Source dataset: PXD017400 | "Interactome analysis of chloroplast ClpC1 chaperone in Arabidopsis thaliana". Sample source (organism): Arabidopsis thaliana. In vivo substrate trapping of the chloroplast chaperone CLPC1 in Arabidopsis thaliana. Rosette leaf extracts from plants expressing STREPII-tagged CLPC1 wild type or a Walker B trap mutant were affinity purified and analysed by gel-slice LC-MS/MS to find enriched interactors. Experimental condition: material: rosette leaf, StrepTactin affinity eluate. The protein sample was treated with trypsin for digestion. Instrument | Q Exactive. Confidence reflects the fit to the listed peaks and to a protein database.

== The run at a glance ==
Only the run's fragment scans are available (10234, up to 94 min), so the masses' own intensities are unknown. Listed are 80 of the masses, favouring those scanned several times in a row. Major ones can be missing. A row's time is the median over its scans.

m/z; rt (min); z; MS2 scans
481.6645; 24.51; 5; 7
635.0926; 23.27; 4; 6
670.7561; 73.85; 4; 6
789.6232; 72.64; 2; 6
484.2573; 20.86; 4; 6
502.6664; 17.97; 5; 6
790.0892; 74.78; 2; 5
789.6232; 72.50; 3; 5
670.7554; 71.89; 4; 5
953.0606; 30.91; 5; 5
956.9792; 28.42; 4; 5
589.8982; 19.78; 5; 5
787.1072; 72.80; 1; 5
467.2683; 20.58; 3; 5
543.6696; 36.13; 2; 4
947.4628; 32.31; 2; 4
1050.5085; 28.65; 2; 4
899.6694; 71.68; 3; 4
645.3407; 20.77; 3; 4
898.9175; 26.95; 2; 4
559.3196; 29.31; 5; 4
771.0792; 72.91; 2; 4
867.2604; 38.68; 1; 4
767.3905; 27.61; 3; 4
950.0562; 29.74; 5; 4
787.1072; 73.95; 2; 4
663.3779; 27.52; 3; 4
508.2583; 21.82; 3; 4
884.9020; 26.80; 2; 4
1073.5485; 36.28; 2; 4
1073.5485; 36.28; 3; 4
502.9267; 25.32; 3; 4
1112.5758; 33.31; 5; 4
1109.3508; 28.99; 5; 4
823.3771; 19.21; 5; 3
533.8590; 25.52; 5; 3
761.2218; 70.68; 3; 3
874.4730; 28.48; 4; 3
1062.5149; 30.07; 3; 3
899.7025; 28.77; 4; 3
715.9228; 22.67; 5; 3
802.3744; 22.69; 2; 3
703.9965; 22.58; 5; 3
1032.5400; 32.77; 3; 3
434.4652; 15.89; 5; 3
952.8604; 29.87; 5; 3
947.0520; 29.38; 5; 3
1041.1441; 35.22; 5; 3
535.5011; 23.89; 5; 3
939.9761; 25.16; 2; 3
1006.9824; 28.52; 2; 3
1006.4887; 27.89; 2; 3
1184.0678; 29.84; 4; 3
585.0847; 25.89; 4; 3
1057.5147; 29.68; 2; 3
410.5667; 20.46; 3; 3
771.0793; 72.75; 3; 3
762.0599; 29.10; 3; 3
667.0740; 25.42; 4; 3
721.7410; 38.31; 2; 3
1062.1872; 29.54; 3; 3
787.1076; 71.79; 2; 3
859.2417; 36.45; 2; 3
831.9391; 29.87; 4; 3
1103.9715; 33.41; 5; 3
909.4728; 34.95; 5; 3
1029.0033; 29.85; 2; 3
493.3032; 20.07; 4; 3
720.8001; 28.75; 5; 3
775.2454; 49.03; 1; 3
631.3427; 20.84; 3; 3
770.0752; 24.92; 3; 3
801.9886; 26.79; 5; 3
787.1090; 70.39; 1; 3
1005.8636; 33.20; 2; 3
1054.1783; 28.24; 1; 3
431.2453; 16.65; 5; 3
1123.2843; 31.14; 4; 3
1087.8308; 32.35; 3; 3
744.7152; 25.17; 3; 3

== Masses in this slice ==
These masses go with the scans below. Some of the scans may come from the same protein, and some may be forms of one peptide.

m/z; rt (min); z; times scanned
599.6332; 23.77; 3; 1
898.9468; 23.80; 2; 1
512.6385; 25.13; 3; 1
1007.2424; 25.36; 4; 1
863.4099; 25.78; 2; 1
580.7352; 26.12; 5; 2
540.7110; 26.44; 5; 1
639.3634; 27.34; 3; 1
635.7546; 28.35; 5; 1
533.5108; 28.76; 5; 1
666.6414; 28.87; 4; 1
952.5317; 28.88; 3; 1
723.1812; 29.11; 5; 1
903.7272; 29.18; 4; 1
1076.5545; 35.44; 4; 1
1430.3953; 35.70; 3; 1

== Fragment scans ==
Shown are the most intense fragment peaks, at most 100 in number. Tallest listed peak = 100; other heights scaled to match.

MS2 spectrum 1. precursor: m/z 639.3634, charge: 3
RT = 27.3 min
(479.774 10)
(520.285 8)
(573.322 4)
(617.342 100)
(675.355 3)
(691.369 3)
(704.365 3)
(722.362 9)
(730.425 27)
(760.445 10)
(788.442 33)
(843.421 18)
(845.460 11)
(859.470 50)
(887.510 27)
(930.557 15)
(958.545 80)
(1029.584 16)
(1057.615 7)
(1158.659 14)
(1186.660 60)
Fragment matches: 479.774: b10++ | 520.285: y4+ | 617.342: y5+ | 730.425: y6+ | 760.445: a8+ | 788.442: b8+ | 845.460: y16++ | 859.470: y7+ | 887.510: b9+ | 930.557: a10+ | 958.545: b10+ | 1029.584: y9+ | 1057.615: b11+ | 1158.659: a12+ | 1186.660: b12+
Sequence: IIGRGSGFVAVEIPFTPR
Reliability: very likely, 90%
From: Chaperone protein ClpC1, chloroplastic (CLPC1, Q9FI56) (or a close relative)

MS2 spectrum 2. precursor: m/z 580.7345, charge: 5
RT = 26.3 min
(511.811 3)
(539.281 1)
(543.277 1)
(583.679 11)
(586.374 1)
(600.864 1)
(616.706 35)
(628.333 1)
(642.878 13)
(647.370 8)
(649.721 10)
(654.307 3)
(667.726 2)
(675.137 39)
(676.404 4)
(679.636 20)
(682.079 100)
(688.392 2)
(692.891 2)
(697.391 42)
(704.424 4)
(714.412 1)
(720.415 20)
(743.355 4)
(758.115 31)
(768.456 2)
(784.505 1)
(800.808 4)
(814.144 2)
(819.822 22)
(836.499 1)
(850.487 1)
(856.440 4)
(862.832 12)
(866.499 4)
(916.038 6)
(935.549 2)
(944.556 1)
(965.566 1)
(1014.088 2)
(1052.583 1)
Fragment matches: 583.679: y15+++ | 586.374: y5+ | 616.706: y16+++ | 628.333: b6+ | 649.721: y17+++ | 682.079: y18+++ | 704.424: y12++ | 720.415: y19+++ | 758.115: y20+++ | 768.456: y13++ | 784.505: y7+ | 800.808: y21+++ | 819.822: y22+++ | 856.440: b8+ | 862.832: y23+++ | 866.499: y15-NH3++ | 916.038: y16-NH3++ | 965.566: y17-NH3++ | 1014.088: y18-NH3++ | 1052.583: b10+
Sequence: LAEEGKLDPVVGRQPQIERVVQILGR
Reliability: near certain, 99%
From: Chaperone protein ClpC1, chloroplastic (CLPC1, Q9FI56)

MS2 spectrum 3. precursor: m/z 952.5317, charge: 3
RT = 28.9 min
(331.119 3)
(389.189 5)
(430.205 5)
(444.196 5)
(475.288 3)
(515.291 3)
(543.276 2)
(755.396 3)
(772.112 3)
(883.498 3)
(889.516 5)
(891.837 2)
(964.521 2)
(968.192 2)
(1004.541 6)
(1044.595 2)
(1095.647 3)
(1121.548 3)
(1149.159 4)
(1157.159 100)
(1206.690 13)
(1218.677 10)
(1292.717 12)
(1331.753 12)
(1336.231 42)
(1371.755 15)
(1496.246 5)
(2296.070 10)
Fragment matches: 475.288: y5+ | 543.276: b6+ | 889.516: y9+ | 1004.541: y10+ | 1157.159: y22++ | 1206.690: y23++ | 1218.677: y12+ | 1292.717: y25++ | 1331.753: y13+ | 1336.231: y26++ | 1371.755: y27++
Sequence: IASGDVPETIEGKKVITLDMGLLVAGTK
Reliability: very likely, 90%
From: Chaperone protein ClpC1, chloroplastic (CLPC1, Q9FI56)

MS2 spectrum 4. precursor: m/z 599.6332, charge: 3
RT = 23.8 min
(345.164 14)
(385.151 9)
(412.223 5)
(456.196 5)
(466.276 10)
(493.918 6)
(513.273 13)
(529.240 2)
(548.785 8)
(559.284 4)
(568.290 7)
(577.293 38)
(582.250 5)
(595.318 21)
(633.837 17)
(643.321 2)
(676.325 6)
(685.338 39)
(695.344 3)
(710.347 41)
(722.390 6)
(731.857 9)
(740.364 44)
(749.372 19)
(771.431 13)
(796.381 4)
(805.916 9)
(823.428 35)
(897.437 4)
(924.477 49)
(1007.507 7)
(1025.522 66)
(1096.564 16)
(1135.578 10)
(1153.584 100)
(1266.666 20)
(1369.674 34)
Fragment matches: 412.223: y6++ | 466.276: y3+ | 548.785: y9++ | 568.290: y10-H2O++ | 577.293: y10++ | 595.318: y4+ | 633.837: y11++ | 685.338: y12++ | 710.347: y5+ | 740.364: y13-H2O++ | 749.372: y13++ | 805.916: y14++ | 823.428: y6+ | 924.477: y7+ | 1007.507: y8-H2O+ | 1025.522: y8+ | 1096.564: y9+ | 1135.578: y10-H2O+ | 1153.584: y10+ | 1266.666: y11+ | 1369.674: y12+
Sequence: GELQCIGATTLDEYRK
Reliability: toss-up, 50%
Next best: GELQCIGATTIDEYRK, toss-up, 50%
From: Chaperone protein ClpC1, chloroplastic (CLPC1, Q9FI56) (or a close relative)

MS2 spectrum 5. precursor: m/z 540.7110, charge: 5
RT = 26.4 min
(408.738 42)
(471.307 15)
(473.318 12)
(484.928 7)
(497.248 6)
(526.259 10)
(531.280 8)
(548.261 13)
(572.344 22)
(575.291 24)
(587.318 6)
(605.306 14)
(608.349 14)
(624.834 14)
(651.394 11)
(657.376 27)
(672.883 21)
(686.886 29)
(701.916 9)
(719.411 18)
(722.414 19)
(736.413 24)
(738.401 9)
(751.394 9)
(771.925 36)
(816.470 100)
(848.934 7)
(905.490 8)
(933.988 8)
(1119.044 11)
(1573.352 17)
Fragment matches: 408.738: y7++ | 471.307: y4+ | 572.344: y5+ | 686.886: b13++ | 719.411: y6+ | 736.413: b14++ | 771.925: b15++ | 816.470: y7+
Sequence: VEVEKIIGRGSGFVAVEIPFTPRAK
Reliability: very likely, 90%
From: Chaperone protein ClpC1, chloroplastic (CLPC1, Q9FI56) (or a close relative)

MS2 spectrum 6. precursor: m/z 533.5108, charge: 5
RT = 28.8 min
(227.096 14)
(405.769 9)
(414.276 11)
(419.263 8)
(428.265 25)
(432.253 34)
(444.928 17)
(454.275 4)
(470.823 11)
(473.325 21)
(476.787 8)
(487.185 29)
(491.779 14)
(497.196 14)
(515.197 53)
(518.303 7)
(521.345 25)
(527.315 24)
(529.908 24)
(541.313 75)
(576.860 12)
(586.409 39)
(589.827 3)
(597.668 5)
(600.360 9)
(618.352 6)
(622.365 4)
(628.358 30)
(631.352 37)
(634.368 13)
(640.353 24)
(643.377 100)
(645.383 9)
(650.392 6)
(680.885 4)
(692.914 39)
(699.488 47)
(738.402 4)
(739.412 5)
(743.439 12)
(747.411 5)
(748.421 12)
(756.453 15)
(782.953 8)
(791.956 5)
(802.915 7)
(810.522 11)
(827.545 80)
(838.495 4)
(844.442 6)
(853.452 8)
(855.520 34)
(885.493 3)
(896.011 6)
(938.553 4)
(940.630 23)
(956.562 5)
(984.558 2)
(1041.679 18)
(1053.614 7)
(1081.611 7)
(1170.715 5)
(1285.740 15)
Fragment matches: 405.769: y7-NH3++ | 414.276: y7++ | 419.263: b7-H2O++ | 428.265: b7++ | 470.823: y8++ | 473.325: y4+ | 476.787: b8++ | 521.345: y9++ | 529.908: p-H2O^5 | 541.313: b9++ | 576.860: y10-H2O++ | 586.409: y5+ | 589.827: b10++ | 600.360: a5+ | 628.358: b5+ | 631.352: b11-H2O++ | 634.368: y11-H2O++ | 640.353: b11++ | 643.377: y11++ | 650.392: PVKVPE internal | 680.885: b12-H2O++ | 692.914: y12++ | 699.488: y6+ | 738.402: b13-H2O++ | 739.412: b6-NH3+ | 743.439: y13++ | 747.411: b13++ | 756.453: b6+ | 782.953: y14-H2O++ | 791.956: y14++ | 802.915: b14-H2O++ | 810.522: y7-NH3+ | 827.545: y7+ | 838.495: b7-NH3+ | 853.452: b15-H2O++ | 855.520: b7+ | 896.011: y16-H2O++ | 940.630: y8+ | 1041.679: y9+ | 1053.614: a9+ | 1081.611: b9+ | 1170.715: y10+ | 1285.740: y11+
Sequence: RFQPVKVPEPTVDETIQILKGLR
Reliability: near certain, 99%
From: Chaperone protein ClpC1, chloroplastic (CLPC1, Q9FI56)

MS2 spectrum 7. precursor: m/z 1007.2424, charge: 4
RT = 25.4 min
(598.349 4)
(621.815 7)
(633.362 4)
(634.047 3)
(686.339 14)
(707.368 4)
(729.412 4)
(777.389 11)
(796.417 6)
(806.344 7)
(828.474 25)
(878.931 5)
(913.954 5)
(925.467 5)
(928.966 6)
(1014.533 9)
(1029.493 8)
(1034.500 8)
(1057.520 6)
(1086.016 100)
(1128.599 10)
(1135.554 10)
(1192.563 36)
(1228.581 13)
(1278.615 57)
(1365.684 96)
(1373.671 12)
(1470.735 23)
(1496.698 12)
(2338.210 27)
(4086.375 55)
Fragment matches: 621.815: b11++ | 633.362: y6+ | 686.339: b12++ | 729.412: b6+ | 777.389: b14-H2O++ | 796.417: y7+ | 828.474: b7+ | 878.931: b16++ | 925.467: y8+ | 1014.533: b9+ | 1034.500: b30+++ | 1057.520: b21++ | 1086.016: y21++ | 1128.599: b10+ | 1135.554: y22++ | 1192.563: y23++ | 1278.615: y25++ | 1365.684: y12+ | 1470.735: b13+
Sequence: TQVIRMVGENNEVTANVGGGSSSNKMPTLEEYGTNLTK
Reliability: very likely, 90%
From: Chaperone protein ClpC1, chloroplastic (CLPC1, Q9FI56)

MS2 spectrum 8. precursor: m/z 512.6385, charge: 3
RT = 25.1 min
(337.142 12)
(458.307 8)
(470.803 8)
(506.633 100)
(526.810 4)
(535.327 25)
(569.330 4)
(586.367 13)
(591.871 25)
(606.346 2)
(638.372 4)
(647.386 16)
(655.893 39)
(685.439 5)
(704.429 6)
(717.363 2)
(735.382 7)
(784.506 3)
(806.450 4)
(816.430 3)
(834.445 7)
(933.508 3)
Against scan 2, this peptide measures about 1363.74 Da lighter. Shared peaks include that scan's y5+, y7+ and y12++.
Fragment matches: 458.307: y4+ | 470.803: y8++ | 506.633: p-H2O+++ | 526.810: y9-NH3++ | 535.327: y9++ | 569.330: y5-NH3+ | 586.367: y5+ | 591.871: y10++ | 647.386: y11-NH3++ | 655.893: y11++ | 685.439: y6+ | 704.429: y12++ | 735.382: b6-NH3+ | 784.506: y7+ | 834.445: b7-NH3+ | 933.508: b8-NH3+
Sequence: QPQIERVVQILGR
Reliability: near certain, 99%
From: Chaperone protein ClpC1, chloroplastic (CLPC1, Q9FI56)

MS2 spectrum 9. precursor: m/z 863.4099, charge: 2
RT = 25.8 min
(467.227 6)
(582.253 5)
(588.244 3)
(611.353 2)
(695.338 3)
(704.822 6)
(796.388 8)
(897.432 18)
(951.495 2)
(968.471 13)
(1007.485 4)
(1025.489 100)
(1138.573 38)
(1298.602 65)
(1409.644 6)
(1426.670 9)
Fragment matches: 467.227: y3+ | 582.253: y4+ | 588.244: b5+ | 695.338: y5+ | 704.822: y12-H2O++ | 796.388: y6+ | 897.432: y7+ | 968.471: y8+ | 1007.485: y9-H2O+ | 1025.489: y9+ | 1138.573: y10+ | 1298.602: y11+ | 1409.644: y12-NH3+ | 1426.670: y12+
Sequence: GELQC[Carbamidomethyl]IGATTLDEYR
Reliability: toss-up, 50%
Next best: GELQC[Carbamidomethyl]IGATTIDEYR, toss-up, 50%
From: Chaperone protein ClpC1, chloroplastic (CLPC1, Q9FI56) (or a close relative)

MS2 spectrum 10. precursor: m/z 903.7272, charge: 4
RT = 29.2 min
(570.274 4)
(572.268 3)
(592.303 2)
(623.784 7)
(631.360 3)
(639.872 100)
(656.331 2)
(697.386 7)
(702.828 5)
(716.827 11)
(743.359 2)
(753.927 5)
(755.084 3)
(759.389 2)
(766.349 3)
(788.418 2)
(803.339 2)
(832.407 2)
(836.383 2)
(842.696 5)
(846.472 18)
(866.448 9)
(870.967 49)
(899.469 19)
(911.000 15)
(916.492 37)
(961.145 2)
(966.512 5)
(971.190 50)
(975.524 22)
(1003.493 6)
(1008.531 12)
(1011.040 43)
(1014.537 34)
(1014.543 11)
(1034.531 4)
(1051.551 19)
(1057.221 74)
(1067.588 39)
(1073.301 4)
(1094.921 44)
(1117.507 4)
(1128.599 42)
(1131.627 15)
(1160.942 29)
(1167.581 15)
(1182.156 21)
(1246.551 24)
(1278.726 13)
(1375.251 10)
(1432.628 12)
Fragment matches: 570.274: PTLEE internal | 572.268: b5+ | 631.360: y11-NH3++ | 639.872: y11++ | 697.386: y12++ | 753.927: y13++ | 846.472: y15++ | 870.967: y31++++ | 899.469: p-NH3++++ | 911.000: y16++ | 966.512: y8-NH3+ | 971.190: y26+++ | 975.524: y17++ | 1011.040: y18++ | 1057.221: y28+++ | 1067.588: y19++ | 1094.921: y29+++ | 1128.599: y30+++ | 1131.627: y20++ | 1160.942: y31+++ | 1167.581: b21++ | 1182.156: y21++ | 1278.726: y11+
Sequence: MPTLEEYGTNLTKLAEEGKLDPVVGRQPQIER
Reliability: near certain, 99%
From: Chaperone protein ClpC1, chloroplastic (CLPC1, Q9FI56) (or a close relative)

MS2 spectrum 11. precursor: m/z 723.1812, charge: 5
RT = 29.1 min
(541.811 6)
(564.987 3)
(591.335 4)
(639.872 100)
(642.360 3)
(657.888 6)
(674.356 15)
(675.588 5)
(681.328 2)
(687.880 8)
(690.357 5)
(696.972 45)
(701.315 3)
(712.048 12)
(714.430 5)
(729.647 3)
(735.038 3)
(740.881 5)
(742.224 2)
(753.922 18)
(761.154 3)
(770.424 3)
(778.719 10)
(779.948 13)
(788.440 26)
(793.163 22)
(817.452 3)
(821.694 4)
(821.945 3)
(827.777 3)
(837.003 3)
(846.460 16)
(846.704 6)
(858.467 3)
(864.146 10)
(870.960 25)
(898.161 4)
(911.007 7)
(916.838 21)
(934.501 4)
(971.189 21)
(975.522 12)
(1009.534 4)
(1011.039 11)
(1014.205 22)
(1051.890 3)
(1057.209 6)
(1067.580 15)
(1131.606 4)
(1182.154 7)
The same neutral mass as scan 10, at another charge and at about the same time. The peaks in common include scan 10's y13++, y16++, y17++, y18++, y19++, y21++, y26+++ and y28+++.
Fragment matches: 541.811: y9++ | 591.335: y10++ | 639.872: y11++ | 642.360: y5+ | 674.356: y18+++ | 696.972: y31^5 | 701.315: b6+ | 712.048: y19+++ | 753.922: y13++ | 770.424: y6+ | 778.719: b21+++ | 788.440: y21+++ | 864.146: y23+++ | 911.007: y16++ | 916.838: y25+++ | 971.189: y26+++ | 975.522: y17++ | 1011.039: y18++ | 1014.205: y27+++ | 1057.209: y28+++ | 1067.580: y19++ | 1182.154: y21++
Sequence: MPTLEEYGTNLTKLAEEGKLDPVVGRQPQIER
Reliability: near certain, 99%
From: Chaperone protein ClpC1, chloroplastic (CLPC1, Q9FI56) (or a close relative)

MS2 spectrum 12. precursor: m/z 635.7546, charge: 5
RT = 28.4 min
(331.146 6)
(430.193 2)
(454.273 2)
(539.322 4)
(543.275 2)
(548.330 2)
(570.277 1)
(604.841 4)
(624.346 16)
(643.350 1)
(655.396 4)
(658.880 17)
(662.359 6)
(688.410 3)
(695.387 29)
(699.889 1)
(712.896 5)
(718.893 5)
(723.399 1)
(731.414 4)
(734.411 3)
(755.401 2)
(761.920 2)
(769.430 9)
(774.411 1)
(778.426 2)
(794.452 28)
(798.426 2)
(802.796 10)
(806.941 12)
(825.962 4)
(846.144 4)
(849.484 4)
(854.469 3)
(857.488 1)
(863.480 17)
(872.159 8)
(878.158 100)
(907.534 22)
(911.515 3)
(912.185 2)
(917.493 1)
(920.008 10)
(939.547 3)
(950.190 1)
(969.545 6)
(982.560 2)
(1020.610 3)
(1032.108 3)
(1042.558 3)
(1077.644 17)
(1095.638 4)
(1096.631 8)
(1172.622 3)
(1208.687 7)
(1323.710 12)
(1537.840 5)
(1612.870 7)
Against scan 3, this peptide measures about 319.16 Da heavier. Recurring here: scan 3's b6+. Moved by the same mass: that scan's y5+ to 794.452 (y7+ here), y9+ to 1208.687 (y11+ here), y10+ to 1323.710 (y12+ here), y12+ to 1537.840 (y14+ here).
Fragment matches: 454.273: y8++ | 539.322: y10++ | 543.275: b6+ | 570.277: PETIE internal | 604.841: y11++ | 624.346: y5+ | 662.359: y12++ | 688.410: y19+++ | 695.387: y6+ | 718.893: y13++ | 731.414: y20+++ | 769.430: y14++ | 794.452: y7+ | 802.796: y22+++ | 825.962: y15++ | 878.158: y24+++ | 907.534: y8+ | 939.547: y17++ | 1020.610: y9+ | 1032.108: y19++ | 1077.644: y10+ | 1096.631: y20++ | 1208.687: y11+ | 1323.710: y12+ | 1537.840: y14+
Sequence: IASGDVPETIEGKKVITLDMGLLVAGTKYR
Reliability: near certain, 99%
From: Chaperone protein ClpC1, chloroplastic (CLPC1, Q9FI56)

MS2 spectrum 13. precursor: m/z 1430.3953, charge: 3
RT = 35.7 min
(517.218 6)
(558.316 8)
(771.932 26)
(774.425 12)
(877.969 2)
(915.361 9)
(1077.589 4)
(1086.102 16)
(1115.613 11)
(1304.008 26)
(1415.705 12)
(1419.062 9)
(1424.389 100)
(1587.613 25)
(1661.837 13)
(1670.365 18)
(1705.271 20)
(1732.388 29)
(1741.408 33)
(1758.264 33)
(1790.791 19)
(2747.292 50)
Fragment matches: 558.316: y10++ | 771.932: y14++ | 774.425: y7+ | 877.969: y16++ | 1077.589: y19-NH3++ | 1086.102: y19++ | 1115.613: y10+ | 1304.008: y35+++ | 1424.389: p-H2O+++ | 1661.837: y29-NH3++ | 1670.365: y29++ | 1732.388: y31-H2O++ | 1741.408: y31++ | 2747.292: b24+
Sequence: YTDESLVAAAQLSYQYISDRFLPDKAIDLIDEAGSRVR
Reliability: toss-up, 60%
From: Chaperone protein ClpC1, chloroplastic (CLPC1, Q9FI56), if the peptide is right

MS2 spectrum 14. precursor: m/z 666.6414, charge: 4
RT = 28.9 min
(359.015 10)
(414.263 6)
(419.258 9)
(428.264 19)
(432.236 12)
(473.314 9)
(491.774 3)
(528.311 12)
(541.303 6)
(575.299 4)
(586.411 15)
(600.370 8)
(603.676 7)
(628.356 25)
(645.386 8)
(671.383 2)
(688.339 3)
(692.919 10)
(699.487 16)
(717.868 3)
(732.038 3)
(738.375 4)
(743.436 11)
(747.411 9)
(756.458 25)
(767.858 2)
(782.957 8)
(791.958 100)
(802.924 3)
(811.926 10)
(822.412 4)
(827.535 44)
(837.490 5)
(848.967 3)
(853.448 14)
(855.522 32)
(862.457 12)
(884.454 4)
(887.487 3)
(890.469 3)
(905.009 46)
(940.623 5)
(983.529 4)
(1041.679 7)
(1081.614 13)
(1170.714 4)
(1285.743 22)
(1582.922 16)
The same neutral mass as scan 6, in a different charge state and at about the same time. Shared peaks include scan 6's y7+, y8+, y9+, y10+, y11+, y12++, y13++ and y14++.
Fragment matches: 419.258: b7-H2O++ | 428.264: b7++ | 432.236: b3+ | 473.314: y4+ | 528.311: y14+++ | 541.303: b9++ | 575.299: b15+++ | 586.411: y5+ | 603.676: y16+++ | 628.356: b5+ | 692.919: y12++ | 699.487: y6+ | 743.436: y13++ | 747.411: b13++ | 756.458: b6+ | 782.957: y14-H2O++ | 791.958: y14++ | 802.924: b14-H2O++ | 811.926: b14++ | 827.535: y7+ | 853.448: b15-H2O++ | 855.522: b7+ | 862.457: b15++ | 905.009: y16++ | 940.623: y8+ | 1041.679: y9+ | 1081.614: b9+ | 1170.714: y10+ | 1285.743: y11+ | 1582.922: y14+
Sequence: RFQPVKVPEPTVDETIQILKGLR
Reliability: very likely, 90%
From: Chaperone protein ClpC1, chloroplastic (CLPC1, Q9FI56)

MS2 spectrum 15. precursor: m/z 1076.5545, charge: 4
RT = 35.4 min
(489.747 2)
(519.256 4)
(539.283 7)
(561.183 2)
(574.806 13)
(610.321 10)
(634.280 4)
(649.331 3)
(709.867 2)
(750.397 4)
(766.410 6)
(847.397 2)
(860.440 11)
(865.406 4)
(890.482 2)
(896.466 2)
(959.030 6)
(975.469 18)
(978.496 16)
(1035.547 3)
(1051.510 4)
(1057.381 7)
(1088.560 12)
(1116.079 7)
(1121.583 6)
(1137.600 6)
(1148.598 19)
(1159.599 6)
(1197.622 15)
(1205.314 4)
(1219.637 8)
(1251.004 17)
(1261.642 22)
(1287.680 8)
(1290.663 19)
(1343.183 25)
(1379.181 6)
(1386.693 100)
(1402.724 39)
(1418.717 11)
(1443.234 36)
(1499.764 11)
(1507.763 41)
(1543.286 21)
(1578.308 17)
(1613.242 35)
Fragment matches: 489.747: b8++ | 519.256: y5+ | 539.283: b9++ | 574.806: b10++ | 610.321: b11++ | 634.280: y6+ | 649.331: b5+ | 709.867: b13++ | 750.397: y14++ | 766.410: b14++ | 847.397: b7-H2O+ | 860.440: y8+ | 865.406: b7+ | 975.469: y9+ | 978.496: b8+ | 1088.560: y10+ | 1116.079: y20++ | 1148.598: b10+ | 1159.599: y11+ | 1197.622: y21++ | 1219.637: b11+ | 1261.642: y22++ | 1287.680: y12+ | 1290.663: b12+ | 1343.183: y23++ | 1386.693: y24++ | 1402.724: y13+ | 1418.717: b13+ | 1443.234: y25++ | 1499.764: y14+ | 1578.308: y28++
Sequence: LRYTDESLVAAAQLSYQYISDRFLPDKAIDLIDEAGSR
Reliability: near certain, 99%
From: Chaperone protein ClpC1, chloroplastic (CLPC1, Q9FI56)

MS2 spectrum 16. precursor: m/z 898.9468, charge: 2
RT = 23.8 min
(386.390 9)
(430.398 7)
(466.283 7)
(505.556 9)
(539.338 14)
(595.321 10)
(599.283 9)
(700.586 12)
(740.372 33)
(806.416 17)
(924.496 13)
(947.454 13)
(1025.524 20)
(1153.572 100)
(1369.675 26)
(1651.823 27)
Fragment matches: 466.283: y3+ | 595.321: y4+ | 806.416: y6-NH3+ | 924.496: y7+ | 1025.524: y8+ | 1153.572: y10+
Sequence: ELQC[Carbamidomethyl]IGATTLDEYRK
Reliability: toss-up, 45%
Next best: ELQC[Carbamidomethyl]IGATTIDEYRK, toss-up, 45%
From: Chaperone protein ClpC1, chloroplastic (CLPC1, Q9FI56) (or a close relative)

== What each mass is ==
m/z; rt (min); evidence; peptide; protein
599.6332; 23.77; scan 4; GELQCIGATTLDEYRK (I or L uncertain); CLPC1 (or a close relative)
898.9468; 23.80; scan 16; ELQC[Carbamidomethyl]IGATTLDEYRK (I or L uncertain); CLPC1 (or a close relative)
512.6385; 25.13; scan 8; QPQIERVVQILGR; CLPC1
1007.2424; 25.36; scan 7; TQVIRMVGENNEVTANVGGGSSSNKMPTLEEYGTNLTK; CLPC1
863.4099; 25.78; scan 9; GELQC[Carbamidomethyl]IGATTLDEYR (I or L uncertain); CLPC1 (or a close relative)
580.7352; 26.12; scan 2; LAEEGKLDPVVGRQPQIERVVQILGR; CLPC1
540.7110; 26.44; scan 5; VEVEKIIGRGSGFVAVEIPFTPRAK; CLPC1 (or a close relative)
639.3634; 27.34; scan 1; IIGRGSGFVAVEIPFTPR; CLPC1 (or a close relative)
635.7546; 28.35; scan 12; IASGDVPETIEGKKVITLDMGLLVAGTKYR; CLPC1
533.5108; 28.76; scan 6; RFQPVKVPEPTVDETIQILKGLR; CLPC1
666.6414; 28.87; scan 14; RFQPVKVPEPTVDETIQILKGLR; CLPC1
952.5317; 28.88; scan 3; IASGDVPETIEGKKVITLDMGLLVAGTK; CLPC1
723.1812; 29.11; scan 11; MPTLEEYGTNLTKLAEEGKLDPVVGRQPQIER; CLPC1 (or a close relative)
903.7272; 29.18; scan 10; MPTLEEYGTNLTKLAEEGKLDPVVGRQPQIER; CLPC1 (or a close relative)
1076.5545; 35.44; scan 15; LRYTDESLVAAAQLSYQYISDRFLPDKAIDLIDEAGSR; CLPC1
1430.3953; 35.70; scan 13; YTDESLVAAAQLSYQYISDRFLPDKAIDLIDEAGSRVR (uncertain); CLPC1, if the peptide is right

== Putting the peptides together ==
- Scans 1, 2, 3, 4, 5, 6, 7, 8, 9, 10, 11, 12, 14, 15 and 16: 13 peptides of Chaperone protein ClpC1, chloroplastic (CLPC1, Q9FI56). These scans cover residues 154-178, 229-292, 319-348, 401-416, 427-449 and 458-495 of its 929 residues. 6 of the peptides could also come from a close relative. Scan 13 may belong here too.